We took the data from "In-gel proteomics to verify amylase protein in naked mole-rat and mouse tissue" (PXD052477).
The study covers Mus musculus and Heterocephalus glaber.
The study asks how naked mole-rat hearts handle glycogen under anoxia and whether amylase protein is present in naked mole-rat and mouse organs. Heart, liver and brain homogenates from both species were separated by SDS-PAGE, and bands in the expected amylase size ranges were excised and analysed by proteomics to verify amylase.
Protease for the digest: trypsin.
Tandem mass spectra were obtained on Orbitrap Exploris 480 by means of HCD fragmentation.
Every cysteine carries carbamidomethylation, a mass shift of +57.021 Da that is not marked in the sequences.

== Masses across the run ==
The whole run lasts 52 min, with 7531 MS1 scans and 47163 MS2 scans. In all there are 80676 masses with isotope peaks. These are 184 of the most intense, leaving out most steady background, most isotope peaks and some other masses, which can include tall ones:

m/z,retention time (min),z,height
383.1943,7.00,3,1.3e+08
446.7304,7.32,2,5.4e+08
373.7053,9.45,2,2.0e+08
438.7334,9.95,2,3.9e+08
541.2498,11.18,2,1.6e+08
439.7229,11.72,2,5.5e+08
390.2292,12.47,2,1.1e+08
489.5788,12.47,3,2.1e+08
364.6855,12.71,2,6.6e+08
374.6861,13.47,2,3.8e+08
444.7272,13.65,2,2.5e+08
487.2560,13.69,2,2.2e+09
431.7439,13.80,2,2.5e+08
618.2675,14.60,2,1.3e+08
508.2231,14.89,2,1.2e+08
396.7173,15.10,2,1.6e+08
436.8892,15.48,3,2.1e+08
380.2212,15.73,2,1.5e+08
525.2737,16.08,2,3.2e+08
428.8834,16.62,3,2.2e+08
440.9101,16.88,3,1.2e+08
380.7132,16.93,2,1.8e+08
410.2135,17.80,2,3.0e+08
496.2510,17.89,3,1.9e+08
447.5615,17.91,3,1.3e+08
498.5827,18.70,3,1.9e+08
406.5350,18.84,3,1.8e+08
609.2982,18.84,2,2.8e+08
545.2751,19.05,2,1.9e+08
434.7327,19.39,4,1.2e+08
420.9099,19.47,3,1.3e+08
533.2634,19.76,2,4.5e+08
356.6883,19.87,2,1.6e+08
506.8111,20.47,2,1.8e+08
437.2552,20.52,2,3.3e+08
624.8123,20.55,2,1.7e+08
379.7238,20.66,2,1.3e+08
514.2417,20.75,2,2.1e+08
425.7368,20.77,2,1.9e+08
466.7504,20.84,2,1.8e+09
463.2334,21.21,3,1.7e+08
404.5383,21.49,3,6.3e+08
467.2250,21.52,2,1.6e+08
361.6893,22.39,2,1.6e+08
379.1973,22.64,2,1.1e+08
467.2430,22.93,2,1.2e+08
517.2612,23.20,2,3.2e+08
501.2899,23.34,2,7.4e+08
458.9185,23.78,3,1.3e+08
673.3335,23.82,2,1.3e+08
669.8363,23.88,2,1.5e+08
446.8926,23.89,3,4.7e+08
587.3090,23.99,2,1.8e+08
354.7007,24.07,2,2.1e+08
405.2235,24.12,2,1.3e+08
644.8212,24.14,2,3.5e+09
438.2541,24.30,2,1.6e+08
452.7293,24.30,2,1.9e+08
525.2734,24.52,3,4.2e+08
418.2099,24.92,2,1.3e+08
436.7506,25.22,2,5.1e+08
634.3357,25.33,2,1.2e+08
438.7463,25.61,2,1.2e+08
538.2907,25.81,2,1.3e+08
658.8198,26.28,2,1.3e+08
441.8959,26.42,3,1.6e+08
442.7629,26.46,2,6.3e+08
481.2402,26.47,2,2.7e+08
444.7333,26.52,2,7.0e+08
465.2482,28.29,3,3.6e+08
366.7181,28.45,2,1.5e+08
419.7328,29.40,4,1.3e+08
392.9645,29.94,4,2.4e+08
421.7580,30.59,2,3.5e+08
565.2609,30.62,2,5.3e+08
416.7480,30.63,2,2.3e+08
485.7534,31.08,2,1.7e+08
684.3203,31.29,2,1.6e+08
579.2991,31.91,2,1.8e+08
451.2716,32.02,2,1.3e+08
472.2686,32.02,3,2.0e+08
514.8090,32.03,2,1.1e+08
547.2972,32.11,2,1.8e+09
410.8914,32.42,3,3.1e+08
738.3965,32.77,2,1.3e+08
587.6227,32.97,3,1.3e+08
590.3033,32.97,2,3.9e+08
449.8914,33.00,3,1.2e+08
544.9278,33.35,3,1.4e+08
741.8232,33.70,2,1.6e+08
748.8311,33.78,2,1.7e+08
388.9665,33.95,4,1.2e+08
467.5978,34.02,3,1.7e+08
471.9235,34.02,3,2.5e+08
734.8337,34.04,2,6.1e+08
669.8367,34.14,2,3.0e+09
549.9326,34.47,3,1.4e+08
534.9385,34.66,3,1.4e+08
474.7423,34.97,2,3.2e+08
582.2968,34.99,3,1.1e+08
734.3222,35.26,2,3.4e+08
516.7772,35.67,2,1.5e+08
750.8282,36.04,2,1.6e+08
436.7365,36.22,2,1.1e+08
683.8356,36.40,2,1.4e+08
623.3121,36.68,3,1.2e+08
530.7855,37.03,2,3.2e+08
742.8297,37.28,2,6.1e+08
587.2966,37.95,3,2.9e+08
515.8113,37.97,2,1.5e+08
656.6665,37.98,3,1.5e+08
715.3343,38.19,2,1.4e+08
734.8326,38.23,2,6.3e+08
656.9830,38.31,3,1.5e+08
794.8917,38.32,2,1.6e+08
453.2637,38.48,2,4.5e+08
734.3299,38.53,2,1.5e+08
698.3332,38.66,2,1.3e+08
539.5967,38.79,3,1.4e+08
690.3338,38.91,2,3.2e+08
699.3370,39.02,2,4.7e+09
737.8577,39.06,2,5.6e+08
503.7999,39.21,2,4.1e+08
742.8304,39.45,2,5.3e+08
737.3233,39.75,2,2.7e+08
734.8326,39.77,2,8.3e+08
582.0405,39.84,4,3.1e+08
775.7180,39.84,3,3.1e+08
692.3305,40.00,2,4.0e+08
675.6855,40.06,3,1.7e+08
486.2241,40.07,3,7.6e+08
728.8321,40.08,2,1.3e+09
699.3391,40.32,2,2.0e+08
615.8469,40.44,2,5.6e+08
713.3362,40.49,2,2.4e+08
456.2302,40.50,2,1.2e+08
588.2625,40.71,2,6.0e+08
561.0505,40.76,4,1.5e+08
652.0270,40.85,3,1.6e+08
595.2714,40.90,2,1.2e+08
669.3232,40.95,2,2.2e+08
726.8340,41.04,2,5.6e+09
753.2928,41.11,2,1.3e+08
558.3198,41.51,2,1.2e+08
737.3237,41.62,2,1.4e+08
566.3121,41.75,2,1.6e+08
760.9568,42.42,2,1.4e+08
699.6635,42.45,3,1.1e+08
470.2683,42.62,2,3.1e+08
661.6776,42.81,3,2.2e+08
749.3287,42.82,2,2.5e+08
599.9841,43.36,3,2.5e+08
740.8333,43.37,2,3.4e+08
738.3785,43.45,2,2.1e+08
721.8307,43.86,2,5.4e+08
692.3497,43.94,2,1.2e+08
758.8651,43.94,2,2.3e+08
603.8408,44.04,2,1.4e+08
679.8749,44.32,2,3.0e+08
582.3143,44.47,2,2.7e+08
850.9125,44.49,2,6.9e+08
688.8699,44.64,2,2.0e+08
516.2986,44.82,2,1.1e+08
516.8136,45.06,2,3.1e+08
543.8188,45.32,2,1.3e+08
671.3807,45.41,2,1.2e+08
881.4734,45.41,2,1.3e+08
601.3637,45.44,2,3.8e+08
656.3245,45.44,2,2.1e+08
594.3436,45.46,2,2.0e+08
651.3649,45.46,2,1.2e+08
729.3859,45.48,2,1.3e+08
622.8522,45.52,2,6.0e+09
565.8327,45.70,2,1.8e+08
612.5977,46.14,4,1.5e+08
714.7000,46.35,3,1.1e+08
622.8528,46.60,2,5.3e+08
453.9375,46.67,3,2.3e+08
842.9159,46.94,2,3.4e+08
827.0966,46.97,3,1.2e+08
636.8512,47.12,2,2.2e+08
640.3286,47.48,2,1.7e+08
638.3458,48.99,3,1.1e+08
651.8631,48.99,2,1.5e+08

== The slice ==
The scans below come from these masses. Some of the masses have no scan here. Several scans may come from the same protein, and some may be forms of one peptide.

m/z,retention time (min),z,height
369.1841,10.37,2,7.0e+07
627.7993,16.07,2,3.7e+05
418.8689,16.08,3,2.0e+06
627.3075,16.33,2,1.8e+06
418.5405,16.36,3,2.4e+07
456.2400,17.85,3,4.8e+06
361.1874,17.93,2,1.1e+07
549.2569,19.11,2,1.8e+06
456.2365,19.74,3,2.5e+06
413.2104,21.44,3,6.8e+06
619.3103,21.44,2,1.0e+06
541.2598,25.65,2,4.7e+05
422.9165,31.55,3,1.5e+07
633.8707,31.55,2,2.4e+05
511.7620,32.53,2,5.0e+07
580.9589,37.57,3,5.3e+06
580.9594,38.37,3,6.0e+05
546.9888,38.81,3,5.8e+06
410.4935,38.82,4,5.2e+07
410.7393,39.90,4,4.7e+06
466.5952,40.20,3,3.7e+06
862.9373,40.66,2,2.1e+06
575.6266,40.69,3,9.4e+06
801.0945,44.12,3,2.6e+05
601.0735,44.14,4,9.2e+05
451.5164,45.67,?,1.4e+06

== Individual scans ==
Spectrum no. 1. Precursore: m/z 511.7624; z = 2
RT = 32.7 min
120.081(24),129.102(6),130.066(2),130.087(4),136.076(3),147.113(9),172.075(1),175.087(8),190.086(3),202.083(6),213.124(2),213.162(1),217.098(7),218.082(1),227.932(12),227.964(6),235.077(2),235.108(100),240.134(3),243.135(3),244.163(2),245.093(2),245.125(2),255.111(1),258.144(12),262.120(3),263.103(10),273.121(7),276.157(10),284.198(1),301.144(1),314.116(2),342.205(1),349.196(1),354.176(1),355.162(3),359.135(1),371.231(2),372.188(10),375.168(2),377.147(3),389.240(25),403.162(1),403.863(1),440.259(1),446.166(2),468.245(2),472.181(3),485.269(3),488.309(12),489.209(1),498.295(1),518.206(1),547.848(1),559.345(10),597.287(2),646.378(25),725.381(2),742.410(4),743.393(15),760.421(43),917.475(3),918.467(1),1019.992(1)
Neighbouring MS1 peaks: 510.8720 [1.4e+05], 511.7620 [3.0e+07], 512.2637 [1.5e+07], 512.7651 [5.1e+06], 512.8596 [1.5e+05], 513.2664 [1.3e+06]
Peak identities: y1 +K = 147.113; y2 +E = 276.157; y3 +L = 389.240; y4 +V = 488.309; y5 +A = 559.345; y6 +S = 646.378; y7 +N = 760.421; b2 +DF = 263.103; b3 +N = 377.147; y1-H2O = 129.102; y1-NH3 = 130.087; y2-H2O = 258.144; y3-H2O = 371.231; y7-H2O = 742.410; y7-NH3 = 743.393; b2-H2O = 245.093; b3-H2O = 359.135; b4-H2O = 446.166; a2 = 235.108; internal NS = 202.083; internal VL = 213.162; internal LE = 243.135; internal NSA-H2O = 255.111; internal FN = 262.120; internal NSA = 273.121; internal AVL = 284.198; internal VLE = 342.205; internal NSAV = 372.188; imm. F = 120.081
Putative peptide: DFNSAVLEK
Estimated probability: 0.99
Also possible: nothing close
From: Glutathione S-transferase kappa (Gstk1, G5C2L7, Heterocephalus glaber)

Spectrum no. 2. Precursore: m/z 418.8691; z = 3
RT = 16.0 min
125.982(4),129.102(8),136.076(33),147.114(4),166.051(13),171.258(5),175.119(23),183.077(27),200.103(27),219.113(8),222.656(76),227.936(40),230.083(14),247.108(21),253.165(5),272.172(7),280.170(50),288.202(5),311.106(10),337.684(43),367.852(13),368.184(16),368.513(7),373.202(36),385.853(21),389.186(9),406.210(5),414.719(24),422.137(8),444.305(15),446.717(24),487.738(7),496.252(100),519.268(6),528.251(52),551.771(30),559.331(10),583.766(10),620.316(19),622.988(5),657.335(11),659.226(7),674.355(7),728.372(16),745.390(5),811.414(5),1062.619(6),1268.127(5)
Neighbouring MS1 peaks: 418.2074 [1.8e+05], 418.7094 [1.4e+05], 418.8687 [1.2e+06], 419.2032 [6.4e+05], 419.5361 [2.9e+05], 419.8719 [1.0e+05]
Peak identities: y1 +R = 175.119; y3 +LR = 444.305; y3^2 = 222.656; y4 +D = 559.331; y4^2 = 280.170; y5 +N(deam) = 674.355; y5^2 = 337.684; y6 +A = 745.390; y6^2 = 373.202; y7^2 +M(ox) = 446.717; y8^2 +Y = 528.251; b2 +AQ = 200.103; y5-NH3 = 657.335; y6-NH3 = 728.372; y7-CH4SO^2 = 414.719; y8-CH4SO^2 = 496.252; y9-NH3^2 = 583.766; b2-NH3 = 183.077; internal YM(ox) = 311.106; imm. Y = 136.076
Putative peptide: AQYM(ox)AN(deam)DLRR
Estimated probability: 0.99
Also possible: nothing close
From: Glutathione S-transferase kappa (Gstk1, G5C2L7, Heterocephalus glaber)

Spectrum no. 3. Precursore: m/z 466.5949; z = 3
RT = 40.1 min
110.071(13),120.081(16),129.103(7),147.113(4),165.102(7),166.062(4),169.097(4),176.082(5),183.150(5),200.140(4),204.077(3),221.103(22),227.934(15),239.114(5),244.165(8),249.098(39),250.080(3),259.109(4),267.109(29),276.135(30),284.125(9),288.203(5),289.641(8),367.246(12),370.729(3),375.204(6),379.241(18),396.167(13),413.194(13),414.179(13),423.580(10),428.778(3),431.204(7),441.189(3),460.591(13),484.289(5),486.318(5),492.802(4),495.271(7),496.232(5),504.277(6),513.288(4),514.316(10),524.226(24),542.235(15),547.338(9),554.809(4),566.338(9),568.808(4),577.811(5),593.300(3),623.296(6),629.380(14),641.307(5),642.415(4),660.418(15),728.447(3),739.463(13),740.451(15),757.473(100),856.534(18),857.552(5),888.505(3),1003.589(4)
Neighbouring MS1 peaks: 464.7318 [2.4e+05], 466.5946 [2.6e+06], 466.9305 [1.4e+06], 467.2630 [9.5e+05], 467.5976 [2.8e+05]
Peak identities: y1 +K = 147.113; y2 +P = 244.165; y4 +RF = 547.338; y5 +L = 660.418; y6 +P = 757.473; y6^2 = 379.241; y7 +V = 856.534; y7^2 = 428.778; y8^2 +Q = 492.802; y9^2 +F = 566.338; y10^3 +H = 423.580; b2 +EH = 267.109; b3 +F = 414.179; b4 +Q = 542.235; b5 +V = 641.307; b8^2 +PLR = 504.277; b9^2 +F = 577.811; y1-H2O = 129.103; y6-NH3 = 740.451; y6-NH3^2 = 370.729; y8-NH3^2 = 484.289; b2-H2O = 249.098; b3-H2O = 396.167; b4-H2O = 524.226; b5-H2O = 623.296; b8-H2O^2 = 495.271; b9-H2O^2 = 568.808; a2 = 239.114; p-H2O^3 = 460.591; internal FQ = 276.135; internal PLR = 367.246; internal FQV = 375.204; internal HFQ = 413.194; internal PLRF = 514.316; imm. H = 110.071; imm. F = 120.081
Putative peptide: EHFQVPLRFPK
Estimated probability: 0.99
Also possible: nothing close
From: Glutathione S-transferase kappa (Gstk1, G5C2L7, Heterocephalus glaber)

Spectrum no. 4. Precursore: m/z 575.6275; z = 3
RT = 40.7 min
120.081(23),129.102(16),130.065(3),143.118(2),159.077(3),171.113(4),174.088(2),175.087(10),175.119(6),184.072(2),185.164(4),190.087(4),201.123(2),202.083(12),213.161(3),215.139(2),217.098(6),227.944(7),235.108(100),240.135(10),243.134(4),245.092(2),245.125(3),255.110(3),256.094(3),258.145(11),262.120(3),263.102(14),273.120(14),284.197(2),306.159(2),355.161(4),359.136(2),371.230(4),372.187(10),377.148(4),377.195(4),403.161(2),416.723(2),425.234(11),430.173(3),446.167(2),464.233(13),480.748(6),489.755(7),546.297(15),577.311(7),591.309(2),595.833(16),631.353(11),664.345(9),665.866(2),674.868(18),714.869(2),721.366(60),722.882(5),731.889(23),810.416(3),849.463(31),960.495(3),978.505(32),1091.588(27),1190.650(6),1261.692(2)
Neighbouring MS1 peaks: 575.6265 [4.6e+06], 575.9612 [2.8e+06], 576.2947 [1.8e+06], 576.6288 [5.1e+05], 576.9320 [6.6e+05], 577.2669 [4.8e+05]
Against scan 1, the neutral mass is about 702.35 Da heavier. Recurring here: scan 1's b2 and b3. Shifted by that mass: that scan's y1 to 849.463 (y8 here), y2 to 978.505 (y9 here), y3 to 1091.588 (y10 here), y4 to 1190.650 (y11 here), y5 to 1261.692 (y12 here).
Peak identities: y1 +R = 175.119; y2 +M = 306.159; y3 +A = 377.195; y4 +S = 464.233; y5 +L = 577.311; y6 +S = 664.345; y7 +G = 721.366; y8 +K = 849.463; y8^2 = 425.234; y9 +E = 978.505; y9^2 = 489.755; y10 +L = 1091.588; y10^2 = 546.297; y11 +V = 1190.650; y11^2 = 595.833; y12 +A = 1261.692; y12^2 = 631.353; y13^2 +S = 674.868; y14^2 +N = 731.889; b2 +DF = 263.102; b3 +N = 377.148; y8-NH3^2 = 416.723; y9-H2O = 960.495; y9-H2O^2 = 480.748; y13-H2O^2 = 665.866; y14-H2O^2 = 722.882; b2-H2O = 245.092; b3-H2O = 359.136; b4-H2O = 446.167; a2 = 235.108; internal AV-CO = 143.118; internal SA = 159.077; internal AV = 171.113; internal NS-CO = 174.088; internal NS-H2O = 184.072; internal VL-CO = 185.164; internal SL = 201.123; internal NS = 202.083; internal VL = 213.161; internal LE-CO = 215.139; internal EK-H2O = 240.135; internal LE = 243.134; internal NSA-H2O = 255.110; internal EK = 258.145; internal FN = 262.120; internal NSA = 273.120; internal AVL = 284.197; internal LEK = 371.230; internal NSAV = 372.187; imm. F = 120.081
Putative peptide: DFNSAVLEKGSLSAMR
Estimated probability: 0.99
Also possible: nothing close
From: Glutathione S-transferase kappa (Gstk1, G5C2L7, Heterocephalus glaber)

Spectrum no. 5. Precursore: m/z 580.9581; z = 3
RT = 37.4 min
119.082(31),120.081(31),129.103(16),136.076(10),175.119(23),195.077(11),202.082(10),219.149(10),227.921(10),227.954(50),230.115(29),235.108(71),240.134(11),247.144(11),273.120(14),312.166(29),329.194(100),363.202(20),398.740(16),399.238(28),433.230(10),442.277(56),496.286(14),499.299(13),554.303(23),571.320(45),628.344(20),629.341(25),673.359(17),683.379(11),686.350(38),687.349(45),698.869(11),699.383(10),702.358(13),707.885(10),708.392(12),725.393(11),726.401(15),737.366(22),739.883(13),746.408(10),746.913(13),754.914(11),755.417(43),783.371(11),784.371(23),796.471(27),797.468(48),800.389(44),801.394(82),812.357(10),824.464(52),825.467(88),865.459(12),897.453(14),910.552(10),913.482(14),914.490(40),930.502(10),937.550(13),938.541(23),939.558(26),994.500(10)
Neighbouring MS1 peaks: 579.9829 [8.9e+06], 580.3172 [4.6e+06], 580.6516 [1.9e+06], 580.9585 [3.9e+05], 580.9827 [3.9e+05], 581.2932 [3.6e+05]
Compared with scan 4, this peptide measures about 15.99 Da heavier. The peaks in common include that scan's y1. Moved by the same mass, divided by the ion's charge: that scan's y7 to 737.366, y8 to 865.459, y8^2 to 433.230, y9 to 994.500, y10^2 to 554.303.
Peak identities: y1 +R = 175.119; y7 = 737.366; y8 +K = 865.459; y8^2 = 433.230; y9 +E = 994.500; y10^2 +L = 554.303; y14^2 = 739.883; y9-CH4SO = 930.502; y14-CH4SO^2 = 707.885; a2 = 235.108; imm. F = 120.081; y14-CH4SO^2 M+1 = 708.392
Putative peptide: DFNSAVLEKGSLSAM(ox)R
Estimated probability: 0.90
Also possible: nothing close
From: Glutathione S-transferase kappa (Gstk1, G5C2L7, Heterocephalus glaber)
Another precursor seems to contribute: TQLREPVLNDELPGR, charge 3, m/z 579.65; its peaks: b2 = 230.115; y3 = 329.194; y4 = 442.277; b4 = 499.299; y5 = 571.320; b5 = 628.344; y6 = 686.350; b6 = 725.393; y7 = 800.389; b7 = 824.464; y8 = 913.482; b8 = 937.550

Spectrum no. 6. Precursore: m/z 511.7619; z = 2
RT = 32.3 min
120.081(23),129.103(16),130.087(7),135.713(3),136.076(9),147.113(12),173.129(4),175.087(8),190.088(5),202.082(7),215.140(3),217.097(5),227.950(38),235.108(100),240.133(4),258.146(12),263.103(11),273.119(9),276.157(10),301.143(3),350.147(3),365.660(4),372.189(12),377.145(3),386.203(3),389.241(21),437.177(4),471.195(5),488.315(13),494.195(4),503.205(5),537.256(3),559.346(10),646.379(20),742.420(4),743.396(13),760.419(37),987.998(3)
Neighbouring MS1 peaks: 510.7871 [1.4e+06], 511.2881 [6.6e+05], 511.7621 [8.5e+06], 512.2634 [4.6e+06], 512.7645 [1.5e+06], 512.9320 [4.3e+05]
The same precursor as scan 1 and at about the same time. Shared peaks include scan 1's b2, b3, y1, y2, y3, y5, y6 and y7.
Peak identities: y1 +K = 147.113; y2 +E = 276.157; y3 +L = 389.241; y5 +AV = 559.346; y6 +S = 646.379; y7 +N = 760.419; b2 +DF = 263.103; b3 +N = 377.145; y1-H2O = 129.103; y1-NH3 = 130.087; y2-H2O = 258.146; y7-NH3 = 743.396; a2 = 235.108; internal NS = 202.082; internal NSA = 273.119; internal NSAV = 372.189; imm. F = 120.081
Putative peptide: DFNSAVLEK
Estimated probability: 0.99
Also possible: nothing close
From: Glutathione S-transferase kappa (Gstk1, G5C2L7, Heterocephalus glaber)

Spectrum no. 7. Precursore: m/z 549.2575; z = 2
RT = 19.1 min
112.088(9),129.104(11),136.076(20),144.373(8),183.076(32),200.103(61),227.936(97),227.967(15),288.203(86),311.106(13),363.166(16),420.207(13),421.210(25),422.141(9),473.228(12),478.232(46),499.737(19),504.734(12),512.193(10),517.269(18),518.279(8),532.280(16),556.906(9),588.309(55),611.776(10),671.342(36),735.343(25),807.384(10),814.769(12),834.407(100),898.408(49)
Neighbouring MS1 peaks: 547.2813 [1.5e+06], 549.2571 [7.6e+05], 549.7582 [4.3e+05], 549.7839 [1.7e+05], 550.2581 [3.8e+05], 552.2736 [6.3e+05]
Compared with scan 2, the neutral mass is about 157.09 Da lighter. Shared peaks include that scan's b2. Moved by the same mass: scan 2's y5 to 517.269 (y4 here), y6 to 588.309 (y5 here).
Peak identities: y2 +LR = 288.203; y4 +ND = 517.269; y5 +A = 588.309; y6 +M(ox) = 735.343; y7 +Y = 898.408; b2 +AQ = 200.103; b3 +Y = 363.166; y6-CH4SO = 671.342; y7-CH4SO = 834.407; y8-H2O^2 = 504.734; b2-NH3 = 183.076; internal YM(ox) = 311.106; imm. R-NH3 = 112.088; imm. Y = 136.076
Putative peptide: AQYM(ox)ANDLR
Estimated probability: 0.99
Also possible: nothing close
From: Glutathione S-transferase kappa (Gstk1, G5C2L7, Heterocephalus glaber)

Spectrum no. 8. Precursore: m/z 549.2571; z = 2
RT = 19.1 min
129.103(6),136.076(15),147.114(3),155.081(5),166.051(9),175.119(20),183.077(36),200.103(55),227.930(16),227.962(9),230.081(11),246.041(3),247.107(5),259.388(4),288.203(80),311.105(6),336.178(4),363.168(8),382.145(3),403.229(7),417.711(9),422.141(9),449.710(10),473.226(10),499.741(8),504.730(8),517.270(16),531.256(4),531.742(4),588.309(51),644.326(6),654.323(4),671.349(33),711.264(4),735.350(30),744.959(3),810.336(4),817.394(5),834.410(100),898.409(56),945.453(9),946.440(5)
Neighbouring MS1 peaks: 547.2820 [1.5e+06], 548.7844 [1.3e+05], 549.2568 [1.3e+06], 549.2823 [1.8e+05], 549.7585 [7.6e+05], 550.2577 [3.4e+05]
The same precursor as scan 7 and at about the same time. The peaks in common include scan 7's b2, b3, y2, y4, y5, y6 and y7.
Peak identities: y1 +R = 175.119; y2 +L = 288.203; y3 +D = 403.229; y4 +N = 517.270; y5 +A = 588.309; y6 +M(ox) = 735.350; y7 +Y = 898.409; y7^2 = 449.710; b2 +AQ = 200.103; b3 +Y = 363.168; y6-CH4SO = 671.349; y7-CH4SO = 834.410; y7-CH4SO^2 = 417.711; y8-H2O^2 = 504.730; b2-NH3 = 183.077; internal YM(ox) = 311.105; internal YM(ox)A = 382.145; imm. Y = 136.076
Putative peptide: AQYM(ox)ANDLR
Estimated probability: 0.99
Also possible: nothing close
From: Glutathione S-transferase kappa (Gstk1, G5C2L7, Heterocephalus glaber)

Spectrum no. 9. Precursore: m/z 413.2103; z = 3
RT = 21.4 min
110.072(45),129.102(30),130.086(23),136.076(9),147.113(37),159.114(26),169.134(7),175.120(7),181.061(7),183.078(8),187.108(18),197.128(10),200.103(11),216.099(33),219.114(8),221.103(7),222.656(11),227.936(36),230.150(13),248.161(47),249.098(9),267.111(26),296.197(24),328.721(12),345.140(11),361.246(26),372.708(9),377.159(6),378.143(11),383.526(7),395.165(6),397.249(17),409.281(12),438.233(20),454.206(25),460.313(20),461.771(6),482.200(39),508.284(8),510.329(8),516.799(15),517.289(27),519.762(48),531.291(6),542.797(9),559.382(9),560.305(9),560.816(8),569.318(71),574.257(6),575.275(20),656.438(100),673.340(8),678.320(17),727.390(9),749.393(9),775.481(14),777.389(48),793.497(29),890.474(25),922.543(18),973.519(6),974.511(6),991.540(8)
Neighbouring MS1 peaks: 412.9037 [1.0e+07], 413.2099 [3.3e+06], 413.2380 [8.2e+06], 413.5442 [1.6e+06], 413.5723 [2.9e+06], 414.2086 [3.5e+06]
Relative to scan 2, the neutral mass is about 16.98 Da lighter. The peaks in common include that scan's b2, y1 and y3^2. Moved by the same mass, divided by the ion's charge: that scan's y7^2 to 438.233, y8^2 to 519.762.
Peak identities: y1 +R = 175.120; y3^2 +LR = 222.656; y6^2 +AND = 372.708; y7^2 +M = 438.233; y8^2 +Y = 519.762; b2 +AQ = 200.103; y6-NH3 = 727.390; y9-NH3^2 = 575.275; b2-NH3 = 183.078; imm. Y = 136.076
Putative peptide: AQYMANDLRR
Estimated probability: 0.90
Also possible: nothing close
From: Glutathione S-transferase kappa (Gstk1, G5C2L7, Heterocephalus glaber)
Another precursor seems to contribute: VSQEHPVVLTK, charge 3, m/z 412.90; its peaks: y1 = 147.113; b2 = 187.108; y2 = 248.161; y3 = 361.246; y4 = 460.313; y5 = 559.382; y6 = 656.438; b6 = 678.320; b7 = 777.389; y7 = 793.497; y8 = 922.543

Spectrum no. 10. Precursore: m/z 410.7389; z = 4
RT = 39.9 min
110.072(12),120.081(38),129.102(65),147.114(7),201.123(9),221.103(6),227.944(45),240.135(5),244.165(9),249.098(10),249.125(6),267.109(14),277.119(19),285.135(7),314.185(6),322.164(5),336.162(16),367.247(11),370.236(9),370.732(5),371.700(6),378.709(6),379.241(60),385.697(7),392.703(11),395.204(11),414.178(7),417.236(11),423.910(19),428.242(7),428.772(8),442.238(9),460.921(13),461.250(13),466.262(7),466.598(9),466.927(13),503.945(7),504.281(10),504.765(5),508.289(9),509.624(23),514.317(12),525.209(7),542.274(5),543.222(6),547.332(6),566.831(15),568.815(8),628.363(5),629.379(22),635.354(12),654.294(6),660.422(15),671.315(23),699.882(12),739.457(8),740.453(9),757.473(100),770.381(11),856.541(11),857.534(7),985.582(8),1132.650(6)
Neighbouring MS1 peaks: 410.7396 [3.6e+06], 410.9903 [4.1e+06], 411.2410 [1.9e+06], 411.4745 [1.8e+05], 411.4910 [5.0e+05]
Relative to scan 3, this peptide measures about 242.16 Da heavier. Recurring here: scan 3's y1, y2, y4, y5, y6, y6^2, y7 and y7^2.
Peak identities: y1 +K = 147.114; y2 +P = 244.165; y4 +RF = 547.332; y5 +L = 660.422; y6 +P = 757.473; y6^2 = 379.241; y7 +V = 856.541; y7^2 = 428.772; y8 +Q(deam) = 985.582; y9 +F = 1132.650; y9^2 = 566.831; y10^2 +H = 635.354; y10^3 = 423.910; y11^2 +E = 699.882; y11^3 = 466.927; y12^3 +K = 509.624; b4 = 508.289; b6^2 +FQ(deam) = 392.703; b7^2 +V = 442.238; b10^3 +PLR = 417.236; b11^3 +F = 466.262; y1-H2O = 129.102; y6-NH3 = 740.453; y6-NH3^2 = 370.732; internal EH-H2O = 249.098; internal FQ(deam)-CO = 249.125; internal EH = 267.109; internal FQ(deam) = 277.119; internal HF = 285.135; internal PLR = 367.247; internal KEH = 395.204; internal EHF = 414.178; internal PLRF = 514.317; internal KEHF = 542.274; internal EHFQ(deam) = 543.222; imm. H = 110.072; imm. F = 120.081; b11^3 M+1 = 466.598
Putative peptide: LKEHFQ(deam)VPLRFPK
Estimated probability: 0.99
Also possible: nothing close
From: Glutathione S-transferase kappa (Gstk1, G5C2L7, Heterocephalus glaber)

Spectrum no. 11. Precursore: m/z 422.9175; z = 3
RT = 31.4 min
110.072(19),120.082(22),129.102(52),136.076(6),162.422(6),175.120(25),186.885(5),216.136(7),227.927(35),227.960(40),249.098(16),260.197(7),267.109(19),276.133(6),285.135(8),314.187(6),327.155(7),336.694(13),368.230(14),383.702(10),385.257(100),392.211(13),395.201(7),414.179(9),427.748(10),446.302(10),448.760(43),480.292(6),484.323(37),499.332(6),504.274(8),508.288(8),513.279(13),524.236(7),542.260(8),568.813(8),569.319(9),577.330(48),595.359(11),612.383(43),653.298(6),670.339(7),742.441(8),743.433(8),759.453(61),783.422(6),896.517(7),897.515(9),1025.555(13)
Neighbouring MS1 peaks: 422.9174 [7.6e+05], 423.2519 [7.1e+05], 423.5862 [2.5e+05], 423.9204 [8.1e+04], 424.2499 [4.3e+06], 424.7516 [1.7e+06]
Relative to scan 10, the neutral mass is about 373.20 Da lighter. Shared peaks include that scan's b4. Shifted by that mass, divided by the ion's charge: scan 10's y8 to 612.383 (y5 here), y9 to 759.453 (y6 here), y10^2 to 448.760 (y7^2 here), y11^2 to 513.279 (y8^2 here).
Peak identities: y1 +R = 175.120; y3 +PL = 385.257; y4 +V = 484.323; y5 +Q = 612.383; y6 +F = 759.453; y7 +H = 896.517; y7^2 = 448.760; y8 +E = 1025.555; y8^2 = 513.279; y9^2 +K = 577.330; b4 = 508.288; b6 +FQ = 783.422; b6^2 = 392.211; y3-NH3 = 368.230; y5-NH3 = 595.359; y8-H2O^2 = 504.274; y9-NH3^2 = 568.813; b6-NH3^2 = 383.702; a4 = 480.292; internal EH-H2O = 249.098; internal EH = 267.109; internal FQ = 276.133; internal HF = 285.135; internal EHF = 414.179; imm. H = 110.072; imm. F = 120.082; y9-NH3^2 M+1 = 569.319
Putative peptide: LKEHFQVPLR
Estimated probability: 0.99
Also possible: nothing close
From: Glutathione S-transferase kappa (Gstk1, G5C2L7, Heterocephalus glaber)

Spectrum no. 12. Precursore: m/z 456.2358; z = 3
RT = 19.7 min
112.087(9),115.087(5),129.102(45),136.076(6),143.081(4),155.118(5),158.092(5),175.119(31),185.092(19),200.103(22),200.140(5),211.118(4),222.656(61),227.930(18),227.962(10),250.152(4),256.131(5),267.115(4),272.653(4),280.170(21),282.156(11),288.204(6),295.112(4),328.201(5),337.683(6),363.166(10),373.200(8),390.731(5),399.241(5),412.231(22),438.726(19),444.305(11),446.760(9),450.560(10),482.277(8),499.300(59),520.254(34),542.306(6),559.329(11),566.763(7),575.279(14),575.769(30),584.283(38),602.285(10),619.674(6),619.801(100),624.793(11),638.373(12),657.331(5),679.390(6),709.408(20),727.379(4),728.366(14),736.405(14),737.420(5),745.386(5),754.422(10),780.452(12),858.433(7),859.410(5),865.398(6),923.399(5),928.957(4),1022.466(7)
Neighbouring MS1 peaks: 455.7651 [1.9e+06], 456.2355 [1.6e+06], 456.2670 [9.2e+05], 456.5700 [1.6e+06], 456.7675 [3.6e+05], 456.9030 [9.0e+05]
Relative to scan 2, this peptide measures about 112.10 Da heavier. Shared peaks include that scan's y1, y3, y3^2, y4, y4^2, y5^2 and y6^2.
Peak identities: y1 +R = 175.119; y3 +LR = 444.305; y3^2 = 222.656; y4 +D = 559.329; y4^2 = 280.170; y5^2 +N(deam) = 337.683; y6^2 +A = 373.200; y7^2 +M = 438.726; y8^2 +Y = 520.254; y9^2 +Q = 584.283; y10^2 +A = 619.801; b2 +KA = 200.140; b3 +Q = 328.201; b8 = 923.399; y1-NH3 = 158.092; y4-NH3 = 542.306; y5-NH3 = 657.331; y6-H2O = 727.379; y6-NH3 = 728.366; y7-H2O = 858.433; y7-NH3 = 859.410; y8-NH3 = 1022.466; y9-H2O^2 = 575.279; y9-NH3^2 = 575.769; p-NH3^3 = 450.560; internal AQ = 200.103; internal YM-CO = 267.115; internal YM = 295.112; internal AQY = 363.166; imm. R-NH3 = 112.087; imm. Y = 136.076
Putative peptide: KAQYMAN(deam)DLRR
Estimated probability: 0.99
Also possible: nothing close
From: Glutathione S-transferase kappa (Gstk1, G5C2L7, Heterocephalus glaber)

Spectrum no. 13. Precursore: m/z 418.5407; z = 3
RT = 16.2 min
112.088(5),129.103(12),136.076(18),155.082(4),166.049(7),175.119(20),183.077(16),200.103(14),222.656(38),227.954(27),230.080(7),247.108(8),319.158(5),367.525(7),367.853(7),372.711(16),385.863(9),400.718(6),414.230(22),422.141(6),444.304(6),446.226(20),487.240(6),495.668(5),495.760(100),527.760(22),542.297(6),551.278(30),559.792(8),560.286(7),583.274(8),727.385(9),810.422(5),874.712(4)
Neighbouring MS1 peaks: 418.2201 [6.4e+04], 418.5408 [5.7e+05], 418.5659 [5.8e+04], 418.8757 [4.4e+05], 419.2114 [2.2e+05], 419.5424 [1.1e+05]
Relative to scan 2, this peptide measures about 0.99 Da lighter. The peaks in common include scan 2's b2, y1, y3 and y3^2. Moved by the same mass, divided by the ion's charge: that scan's y6^2 to 372.711, y7^2 to 446.226, y8^2 to 527.760.
Peak identities: y1 +R = 175.119; y3 +LR = 444.304; y3^2 = 222.656; y6^2 +AND = 372.711; y7^2 +M(ox) = 446.226; y8^2 +Y = 527.760; b2 +AQ = 200.103; y6-NH3 = 727.385; y7-CH4SO^2 = 414.230; y8-CH4SO^2 = 495.760; y9-NH3^2 = 583.274; b2-NH3 = 183.077; imm. R-NH3 = 112.088; imm. Y = 136.076
Putative peptide: AQYM(ox)ANDLRR
Estimated probability: 0.99
Also possible: nothing close
From: Glutathione S-transferase kappa (Gstk1, G5C2L7, Heterocephalus glaber)

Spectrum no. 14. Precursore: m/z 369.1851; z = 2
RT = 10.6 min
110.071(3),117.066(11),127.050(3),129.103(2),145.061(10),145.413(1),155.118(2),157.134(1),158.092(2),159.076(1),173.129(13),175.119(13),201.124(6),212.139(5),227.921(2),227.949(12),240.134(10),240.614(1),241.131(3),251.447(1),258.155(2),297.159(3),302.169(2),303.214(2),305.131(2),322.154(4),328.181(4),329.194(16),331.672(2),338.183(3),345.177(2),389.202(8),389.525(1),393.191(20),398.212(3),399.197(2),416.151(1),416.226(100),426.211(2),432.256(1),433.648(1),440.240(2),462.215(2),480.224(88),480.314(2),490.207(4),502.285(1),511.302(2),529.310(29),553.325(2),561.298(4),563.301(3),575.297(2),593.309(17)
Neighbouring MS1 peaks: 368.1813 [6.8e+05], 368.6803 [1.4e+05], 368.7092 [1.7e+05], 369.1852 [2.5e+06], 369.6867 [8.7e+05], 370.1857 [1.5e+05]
Peak identities: y1 +R = 175.119; y2 +M(ox) = 322.154; y3 +A = 393.191; y4 +S = 480.224; y4^2 = 240.614; y5 +L = 593.309; y5^2 = 297.159; b2 +GS = 145.061; b4 +LS = 345.177; y1-NH3 = 158.092; y2-CH4SO = 258.155; y2-NH3 = 305.131; y3-CH4SO = 329.194; y4-CH4SO = 416.226; y4-H2O = 462.215; y5-CH4SO = 529.310; y5-H2O = 575.297; y6-H2O^2 = 331.672; b2-H2O = 127.050; b3-H2O = 240.134; a2 = 117.066; internal SA = 159.076; internal SL-CO = 173.129; internal SL = 201.124
Putative peptide: GSLSAM(ox)R
Estimated probability: 0.99
Also possible: nothing close
From: Glutathione S-transferase kappa (Gstk1, G5C2L7, Heterocephalus glaber)

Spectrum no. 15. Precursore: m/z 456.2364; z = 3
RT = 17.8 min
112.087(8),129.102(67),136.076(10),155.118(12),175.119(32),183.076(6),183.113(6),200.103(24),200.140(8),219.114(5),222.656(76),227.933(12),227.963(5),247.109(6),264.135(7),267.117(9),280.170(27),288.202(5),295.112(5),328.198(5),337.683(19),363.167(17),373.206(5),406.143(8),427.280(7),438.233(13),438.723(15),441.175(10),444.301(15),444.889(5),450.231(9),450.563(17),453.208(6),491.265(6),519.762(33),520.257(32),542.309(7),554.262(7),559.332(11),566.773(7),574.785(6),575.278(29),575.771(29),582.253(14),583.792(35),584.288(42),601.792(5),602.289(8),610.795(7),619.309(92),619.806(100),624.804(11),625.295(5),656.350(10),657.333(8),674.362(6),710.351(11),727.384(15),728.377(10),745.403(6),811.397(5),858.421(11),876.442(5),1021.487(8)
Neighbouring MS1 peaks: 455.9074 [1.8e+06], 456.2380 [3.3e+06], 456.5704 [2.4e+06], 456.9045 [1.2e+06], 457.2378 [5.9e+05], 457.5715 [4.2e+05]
The same precursor as scan 12, but 2 min earlier. Shared peaks include scan 12's y4, y4^2, y5^2, y6^2, y7^2, y8^2, y9^2 and y10^2.
Peak identities: y1 +R = 175.119; y3 +LR = 444.301; y3^2 = 222.656; y4 +D = 559.332; y4^2 = 280.170; y5 +N(deam) = 674.362; y5^2 = 337.683; y6 +A = 745.403; y6^2 = 373.206; y7 +M = 876.442; y7^2 = 438.723; y8^2 +Y = 520.257; y9^2 +Q = 584.288; y10^2 +A = 619.806; b2 +KA = 200.140; b3 +Q = 328.198; b4 +Y = 491.265; y3-NH3 = 427.280; y4-NH3 = 542.309; y5-H2O = 656.350; y5-NH3 = 657.333; y6-H2O = 727.384; y6-NH3 = 728.377; y7-H2O = 858.421; y8-H2O = 1021.487; y9-H2O^2 = 575.278; y9-NH3^2 = 575.771; y10-H2O^2 = 610.795; b2-NH3 = 183.113; p-H2O^3 = 450.231; p-NH3^3 = 450.563; internal AQ = 200.103; internal YM-CO = 267.117; internal YM = 295.112; internal AQY = 363.167; imm. R-NH3 = 112.087; imm. Y = 136.076
Putative peptide: KAQYMAN(deam)DLRR
Estimated probability: 0.99
Also possible: nothing close
From: Glutathione S-transferase kappa (Gstk1, G5C2L7, Heterocephalus glaber)

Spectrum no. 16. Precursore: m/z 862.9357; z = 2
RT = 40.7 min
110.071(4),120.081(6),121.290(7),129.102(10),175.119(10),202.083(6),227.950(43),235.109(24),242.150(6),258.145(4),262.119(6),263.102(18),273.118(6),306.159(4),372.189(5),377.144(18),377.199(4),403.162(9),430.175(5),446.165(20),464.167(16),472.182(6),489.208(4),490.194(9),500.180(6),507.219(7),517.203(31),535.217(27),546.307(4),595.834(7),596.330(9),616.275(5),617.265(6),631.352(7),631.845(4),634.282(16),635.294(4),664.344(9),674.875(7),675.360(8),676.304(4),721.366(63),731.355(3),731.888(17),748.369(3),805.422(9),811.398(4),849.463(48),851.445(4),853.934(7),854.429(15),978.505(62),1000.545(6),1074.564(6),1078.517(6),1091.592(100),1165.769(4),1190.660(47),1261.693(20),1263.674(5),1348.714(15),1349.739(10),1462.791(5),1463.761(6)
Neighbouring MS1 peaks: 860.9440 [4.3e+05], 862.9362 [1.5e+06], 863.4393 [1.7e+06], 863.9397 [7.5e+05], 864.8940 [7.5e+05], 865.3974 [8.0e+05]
Same neutral mass as scan 4, in a different charge state and at about the same time. Shared peaks include that scan's y10, y10^2, y11, y11^2, y12, y12^2, y13^2 and y14^2.
Peak identities: y1 +R = 175.119; y2 +M = 306.159; y3 +A = 377.199; y6 +SLS = 664.344; y7 +G = 721.366; y8 +K = 849.463; y9 +E = 978.505; y10 +L = 1091.592; y10^2 = 546.307; y11 +V = 1190.660; y11^2 = 595.834; y12 +A = 1261.693; y12^2 = 631.352; y13 +S = 1348.714; y13^2 = 674.875; y14 +N = 1462.791; y14^2 = 731.888; y15^2 +F = 805.422; b2 +DF = 263.102; b3 +N = 377.144; b5 +SA = 535.217; b6 +V = 634.282; y10-NH3 = 1074.564; b4-H2O = 446.165; b5-H2O = 517.203; b6-H2O = 616.275; b6-NH3 = 617.265; a2 = 235.109; a5 = 507.219; p-H2O^2 = 853.934; p-NH3^2 = 854.429; internal NS = 202.083; internal EK = 258.145; internal FN = 262.119; internal NSA = 273.118; internal NSAV = 372.189; imm. F = 120.081
Putative peptide: DFNSAVLEKGSLSAMR
Estimated probability: 0.99
Also possible: nothing close
From: Glutathione S-transferase kappa (Gstk1, G5C2L7, Heterocephalus glaber)

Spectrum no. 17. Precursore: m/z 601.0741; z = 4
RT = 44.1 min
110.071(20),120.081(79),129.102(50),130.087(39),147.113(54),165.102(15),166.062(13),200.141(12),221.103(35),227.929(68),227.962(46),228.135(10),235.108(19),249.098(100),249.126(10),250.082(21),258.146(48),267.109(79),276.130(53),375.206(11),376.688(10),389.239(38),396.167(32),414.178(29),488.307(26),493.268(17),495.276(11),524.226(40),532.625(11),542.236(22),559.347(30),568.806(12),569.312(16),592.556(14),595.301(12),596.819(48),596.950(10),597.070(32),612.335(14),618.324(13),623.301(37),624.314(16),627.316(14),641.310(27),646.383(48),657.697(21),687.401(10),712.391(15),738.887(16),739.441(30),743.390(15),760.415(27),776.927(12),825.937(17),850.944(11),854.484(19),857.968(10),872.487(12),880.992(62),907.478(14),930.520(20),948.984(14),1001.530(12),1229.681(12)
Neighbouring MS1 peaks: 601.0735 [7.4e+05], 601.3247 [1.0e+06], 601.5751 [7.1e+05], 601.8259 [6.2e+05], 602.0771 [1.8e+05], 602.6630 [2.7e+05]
Compared with scan 3, the neutral mass is about 1003.50 Da heavier. Shared peaks include scan 3's b2, b3, b4, b5 and y1. Shifted by that mass, divided by the ion's charge: scan 3's y6^2 to 880.992 (y15^2 here), y7^2 to 930.520 (y16^2 here).
Peak identities: y1 +K = 147.113; y3 +LE = 389.239; y4 +V = 488.307; y5 +A = 559.347; y6 +S = 646.383; y7 +N = 760.415; y8 +F = 907.478; y15^2 = 880.992; y16^2 +V = 930.520; y18^3 +FQ = 712.391; b2 +EH = 267.109; b3 +F = 414.178; b4 +Q = 542.236; b5 +V = 641.310; y1-H2O = 129.102; y1-NH3 = 130.087; y2-H2O = 258.146; y7-NH3 = 743.390; y15-NH3^2 = 872.487; b2-H2O = 249.098; b3-H2O = 396.167; b4-H2O = 524.226; b5-H2O = 623.301; b8-H2O^2 = 495.276; b9-H2O^2 = 568.806; b12-H2O^2 = 738.887; b16-NH3^2 = 948.984; p-NH3^4 = 596.819; internal QV-CO = 200.141; internal QV = 228.135; imm. H = 110.071; imm. F = 120.081; b9-H2O^2 M+1 = 569.312; p-NH3^4 M+1 = 597.070
Putative peptide: EHFQVPLRFPKDFNSAVLEK
Estimated probability: 0.99
Also possible: nothing close
From: Glutathione S-transferase kappa (Gstk1, G5C2L7, Heterocephalus glaber)

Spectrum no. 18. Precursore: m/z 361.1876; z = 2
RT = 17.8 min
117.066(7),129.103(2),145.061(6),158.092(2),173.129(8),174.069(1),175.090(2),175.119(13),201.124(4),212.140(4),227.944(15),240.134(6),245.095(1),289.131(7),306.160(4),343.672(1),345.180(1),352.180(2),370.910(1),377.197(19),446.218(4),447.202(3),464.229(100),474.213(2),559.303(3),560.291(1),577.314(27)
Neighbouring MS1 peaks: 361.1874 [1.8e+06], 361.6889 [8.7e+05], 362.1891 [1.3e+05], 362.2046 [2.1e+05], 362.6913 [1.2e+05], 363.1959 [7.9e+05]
Compared with scan 14, this peptide measures about 16.00 Da lighter. Recurring here: scan 14's b2, b4 and y1. Shifted by that mass: that scan's y2 to 306.160, y3 to 377.197, y4 to 464.229, y5 to 577.314.
Peak identities: y1 +R = 175.119; y2 +M = 306.160; y3 +A = 377.197; y4 +S = 464.229; y5 +L = 577.314; b2 +GS = 145.061; b4 +LS = 345.180; y1-NH3 = 158.092; y2-NH3 = 289.131; y4-H2O = 446.218; y4-NH3 = 447.202; y5-H2O = 559.303; y5-NH3 = 560.291; b3-H2O = 240.134; a2 = 117.066; p-H2O^2 = 352.180; internal SL-CO = 173.129; internal SL = 201.124
Putative peptide: GSLSAMR
Estimated probability: 0.99
Also possible: nothing close
From: Glutathione S-transferase kappa (Gstk1, G5C2L7, Heterocephalus glaber)

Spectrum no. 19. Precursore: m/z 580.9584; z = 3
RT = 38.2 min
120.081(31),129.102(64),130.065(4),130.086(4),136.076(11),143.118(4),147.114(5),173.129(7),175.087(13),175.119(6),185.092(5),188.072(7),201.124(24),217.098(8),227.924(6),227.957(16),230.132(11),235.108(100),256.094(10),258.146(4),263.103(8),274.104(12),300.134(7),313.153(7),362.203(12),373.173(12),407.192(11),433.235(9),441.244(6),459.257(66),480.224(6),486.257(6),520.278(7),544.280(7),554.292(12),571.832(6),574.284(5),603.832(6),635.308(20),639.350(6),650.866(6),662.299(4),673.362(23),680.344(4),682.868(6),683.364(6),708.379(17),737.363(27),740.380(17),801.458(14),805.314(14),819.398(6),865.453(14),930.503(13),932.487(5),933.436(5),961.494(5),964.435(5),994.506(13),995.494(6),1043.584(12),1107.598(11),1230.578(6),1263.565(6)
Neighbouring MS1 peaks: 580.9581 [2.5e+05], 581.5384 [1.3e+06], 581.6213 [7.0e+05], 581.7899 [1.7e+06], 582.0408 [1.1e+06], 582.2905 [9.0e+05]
The same precursor as scan 5. Recurring here: scan 5's y1, y7, y8, y8^2, y9 and y10^2.
Peak identities: y1 +R = 175.119; y4 +SAM(ox) = 480.224; y6 +SL = 680.344; y7 +G = 737.363; y8 +K = 865.453; y8^2 = 433.235; y9 +E = 994.506; y10 +L = 1107.598; y10^2 = 554.292; y11^2 +V = 603.832; y12^2 +A = 639.350; y13^2 +S = 682.868; b2 +DF = 263.103; y7-CH4SO = 673.362; y8-CH4SO = 801.458; y9-CH4SO = 930.503; y10-CH4SO = 1043.584; y11-CH4SO^2 = 571.832; y13-CH4SO^2 = 650.866; a2 = 235.108; internal SAV = 258.146; imm. F = 120.081; y13^2 M+1 = 683.364
Putative peptide: DFNSAVLEKGSLSAM(ox)R
Estimated probability: 0.99
Also possible: nothing close
From: Glutathione S-transferase kappa (Gstk1, G5C2L7, Heterocephalus glaber)

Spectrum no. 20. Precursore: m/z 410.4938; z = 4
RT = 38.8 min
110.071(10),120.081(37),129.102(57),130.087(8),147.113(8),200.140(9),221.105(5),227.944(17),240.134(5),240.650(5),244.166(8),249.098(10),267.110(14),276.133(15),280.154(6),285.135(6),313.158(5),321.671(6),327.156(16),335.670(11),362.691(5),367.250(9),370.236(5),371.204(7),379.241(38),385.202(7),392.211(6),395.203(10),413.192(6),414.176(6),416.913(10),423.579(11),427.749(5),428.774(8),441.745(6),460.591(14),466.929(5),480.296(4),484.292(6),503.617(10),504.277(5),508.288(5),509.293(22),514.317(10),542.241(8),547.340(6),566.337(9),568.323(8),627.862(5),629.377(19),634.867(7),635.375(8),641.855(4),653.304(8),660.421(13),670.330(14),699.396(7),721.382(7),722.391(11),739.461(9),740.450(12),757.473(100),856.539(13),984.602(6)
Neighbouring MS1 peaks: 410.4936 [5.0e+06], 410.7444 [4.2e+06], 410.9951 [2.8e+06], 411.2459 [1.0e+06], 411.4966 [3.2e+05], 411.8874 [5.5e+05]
Compared with scan 10, this peptide measures about 0.98 Da lighter. Recurring here: that scan's y1, y2, y4, y5, y6, y6^2, y7 and y7^2. Shifted by that mass, divided by the ion's charge: scan 10's b6^2 to 392.211, b7^2 to 441.745, b10^3 to 416.913, y8 to 984.602, y9^2 to 566.337.
Peak identities: y1 +K = 147.113; y2 +P = 244.166; y4 +RF = 547.340; y5 +L = 660.421; y6 +P = 757.473; y6^2 = 379.241; y7 +V = 856.539; y7^2 = 428.774; y8 +Q = 984.602; y9^2 +F = 566.337; y10^2 +H = 634.867; y10^3 = 423.579; y11^2 +E = 699.396; y12^3 +K = 509.293; b4 = 508.288; b6^2 +FQ = 392.211; b7^2 +V = 441.745; b10^3 +PLR = 416.913; y1-H2O = 129.102; y1-NH3 = 130.087; y6-NH3 = 740.450; y8-NH3^2 = 484.292; a4 = 480.296; internal EH-H2O = 249.098; internal EH = 267.110; internal FQ = 276.133; internal HF = 285.135; internal KEH = 395.203; internal HFQ = 413.192; internal EHF = 414.176; internal PLRF = 514.317; imm. H = 110.071; imm. F = 120.081
Putative peptide: LKEHFQVPLRFPK
Estimated probability: 0.99
Also possible: nothing close
From: Glutathione S-transferase kappa (Gstk1, G5C2L7, Heterocephalus glaber)

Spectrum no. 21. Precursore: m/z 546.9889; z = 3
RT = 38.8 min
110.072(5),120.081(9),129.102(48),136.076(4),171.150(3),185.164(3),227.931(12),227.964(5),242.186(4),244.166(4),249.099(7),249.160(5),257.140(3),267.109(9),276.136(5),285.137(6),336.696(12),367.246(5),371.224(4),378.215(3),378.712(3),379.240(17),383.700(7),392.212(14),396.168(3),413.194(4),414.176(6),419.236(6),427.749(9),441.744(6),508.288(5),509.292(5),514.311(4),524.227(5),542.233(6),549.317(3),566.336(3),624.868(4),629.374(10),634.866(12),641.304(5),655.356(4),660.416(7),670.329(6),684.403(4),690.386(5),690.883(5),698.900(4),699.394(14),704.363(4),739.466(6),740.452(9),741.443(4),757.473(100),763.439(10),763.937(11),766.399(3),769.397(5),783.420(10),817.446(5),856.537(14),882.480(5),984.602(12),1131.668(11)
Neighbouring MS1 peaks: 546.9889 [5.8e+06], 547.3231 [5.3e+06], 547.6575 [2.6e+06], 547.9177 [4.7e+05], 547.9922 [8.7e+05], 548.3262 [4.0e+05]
The same neutral mass as scan 20, at another charge and at about the same time. Recurring here: scan 20's y6, y6^2, y7, y8, y9^2, y10^2, y11^2 and y12^3.
Peak identities: y2 +PK = 244.166; y5 +LRF = 660.416; y6 +P = 757.473; y6^2 = 379.240; y7 +V = 856.537; y8 +Q = 984.602; y9 +F = 1131.668; y9^2 = 566.336; y10^2 +H = 634.866; y11^2 +E = 699.394; y12^2 +K = 763.439; y12^3 = 509.292; b2 +LK = 242.186; b3 +E = 371.224; b4 +H = 508.288; b5 +F = 655.356; b6 +Q = 783.420; b6^2 = 392.212; b7 +V = 882.480; b7^2 = 441.744; b10^2 +PLR = 624.868; y1-H2O = 129.102; y6-NH3 = 740.452; y11-H2O^2 = 690.386; y11-NH3^2 = 690.883; b6-NH3 = 766.399; b6-NH3^2 = 383.700; internal EH-H2O = 249.099; internal HF-CO = 257.140; internal EH = 267.109; internal FQ = 276.136; internal HF = 285.137; internal PLR = 367.246; internal EHF-H2O = 396.168; internal HFQ = 413.194; internal EHF = 414.176; internal PLRF = 514.311; internal EHFQ = 542.233; imm. H = 110.072; imm. F = 120.081; y12^2 M+1 = 763.937
Putative peptide: LKEHFQVPLRFPK
Estimated probability: 0.99
Also possible: nothing close
From: Glutathione S-transferase kappa (Gstk1, G5C2L7, Heterocephalus glaber)

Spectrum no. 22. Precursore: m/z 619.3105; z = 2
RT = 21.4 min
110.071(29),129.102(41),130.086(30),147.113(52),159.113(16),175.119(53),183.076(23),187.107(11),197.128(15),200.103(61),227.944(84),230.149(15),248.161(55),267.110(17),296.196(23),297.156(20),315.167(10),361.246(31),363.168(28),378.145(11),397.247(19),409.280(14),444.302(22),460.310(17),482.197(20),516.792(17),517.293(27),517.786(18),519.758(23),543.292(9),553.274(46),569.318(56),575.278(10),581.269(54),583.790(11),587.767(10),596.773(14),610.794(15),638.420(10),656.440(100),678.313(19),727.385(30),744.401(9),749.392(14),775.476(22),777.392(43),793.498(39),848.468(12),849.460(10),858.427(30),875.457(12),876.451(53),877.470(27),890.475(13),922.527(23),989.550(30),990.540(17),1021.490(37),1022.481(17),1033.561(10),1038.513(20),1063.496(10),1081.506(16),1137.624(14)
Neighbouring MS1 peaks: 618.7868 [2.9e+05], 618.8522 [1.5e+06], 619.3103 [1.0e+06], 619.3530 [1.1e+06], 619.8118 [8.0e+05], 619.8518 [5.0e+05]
Same neutral mass as scan 9, at another charge and at about the same time. Shared peaks include that scan's b2, y1 and y8^2.
Peak identities: y1 +R = 175.119; y3 +LR = 444.302; y6 +AND = 744.401; y7 +M = 875.457; y8 +Y = 1038.513; y8^2 = 519.758; y9^2 +Q = 583.790; b2 +AQ = 200.103; b3 +Y = 363.168; b9 = 1063.496; y6-NH3 = 727.385; y7-NH3 = 858.427; y8-NH3 = 1021.490; y9-NH3^2 = 575.278; b2-NH3 = 183.076; p-NH3^2 = 610.794
Putative peptide: AQYMANDLRR
Estimated probability: 0.99
Also possible: nothing close
From: Glutathione S-transferase kappa (Gstk1, G5C2L7, Heterocephalus glaber)
Another precursor seems to contribute: VSQEHPVVLTK, charge 2, m/z 618.85; its peaks: y1 = 147.113; b2 = 187.107; y2 = 248.161; b3 = 315.167; y3 = 361.246; y4 = 460.310; b5 = 581.269; b7 = 777.392; b8 = 876.451; y10 = 1137.624

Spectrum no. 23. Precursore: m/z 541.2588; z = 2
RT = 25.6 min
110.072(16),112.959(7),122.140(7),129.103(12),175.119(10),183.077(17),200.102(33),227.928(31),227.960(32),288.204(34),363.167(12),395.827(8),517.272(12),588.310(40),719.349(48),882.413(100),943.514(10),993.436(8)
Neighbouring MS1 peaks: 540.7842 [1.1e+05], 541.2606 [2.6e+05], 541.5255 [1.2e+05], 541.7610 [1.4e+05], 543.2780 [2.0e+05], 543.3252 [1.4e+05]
Compared with scan 8, the neutral mass is about 16.00 Da lighter. Recurring here: scan 8's b2, b3, y1, y2, y4 and y5. Moved by the same mass: that scan's y6 to 719.349, y7 to 882.413.
Peak identities: y1 +R = 175.119; y2 +L = 288.204; y4 +ND = 517.272; y5 +A = 588.310; y6 +M = 719.349; y7 +Y = 882.413; b2 +AQ = 200.102; b3 +Y = 363.167; y8-NH3 = 993.436; b2-NH3 = 183.077
Putative peptide: AQYMANDLR
Estimated probability: 0.99
Also possible: nothing close
From: Glutathione S-transferase kappa (Gstk1, G5C2L7, Heterocephalus glaber)

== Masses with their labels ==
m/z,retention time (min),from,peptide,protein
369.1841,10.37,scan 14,GSLSAM(ox)R,Gstk1
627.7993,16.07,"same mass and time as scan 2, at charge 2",AQYM(ox)AN(deam)DLRR,Gstk1
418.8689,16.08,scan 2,AQYM(ox)AN(deam)DLRR,Gstk1
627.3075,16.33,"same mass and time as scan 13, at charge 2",AQYM(ox)ANDLRR,Gstk1
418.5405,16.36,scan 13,AQYM(ox)ANDLRR,Gstk1
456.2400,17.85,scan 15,KAQYMAN(deam)DLRR,Gstk1
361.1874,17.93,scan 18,GSLSAMR,Gstk1
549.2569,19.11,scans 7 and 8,AQYM(ox)ANDLR,Gstk1
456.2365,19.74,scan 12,KAQYMAN(deam)DLRR,Gstk1
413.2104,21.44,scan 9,AQYMANDLRR,Gstk1
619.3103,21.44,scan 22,AQYMANDLRR,Gstk1
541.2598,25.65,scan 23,AQYMANDLR,Gstk1
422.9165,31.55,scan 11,LKEHFQVPLR,Gstk1
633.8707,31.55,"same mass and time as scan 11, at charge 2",LKEHFQVPLR,Gstk1
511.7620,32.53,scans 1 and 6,DFNSAVLEK,Gstk1
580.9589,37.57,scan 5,DFNSAVLEKGSLSAM(ox)R,Gstk1
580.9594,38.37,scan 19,DFNSAVLEKGSLSAM(ox)R,Gstk1
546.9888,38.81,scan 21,LKEHFQVPLRFPK,Gstk1
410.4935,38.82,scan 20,LKEHFQVPLRFPK,Gstk1
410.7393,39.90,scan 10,LKEHFQ(deam)VPLRFPK,Gstk1
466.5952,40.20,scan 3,EHFQVPLRFPK,Gstk1
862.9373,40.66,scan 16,DFNSAVLEKGSLSAMR,Gstk1
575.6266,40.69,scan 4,DFNSAVLEKGSLSAMR,Gstk1
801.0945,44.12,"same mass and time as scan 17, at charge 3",EHFQVPLRFPKDFNSAVLEK,Gstk1
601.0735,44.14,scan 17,EHFQVPLRFPKDFNSAVLEK,Gstk1
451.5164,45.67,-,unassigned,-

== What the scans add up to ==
- Scans 1, 2, 3, 4, 5, 6, 7, 8, 9, 10, 11, 12, 13, 14, 15, 16, 17, 18, 19, 20, 21, 22 and 23: 10 peptides of Glutathione S-transferase kappa (Gstk1, G5C2L7, Heterocephalus glaber). These scans cover residues 62-101 of its 226 residues.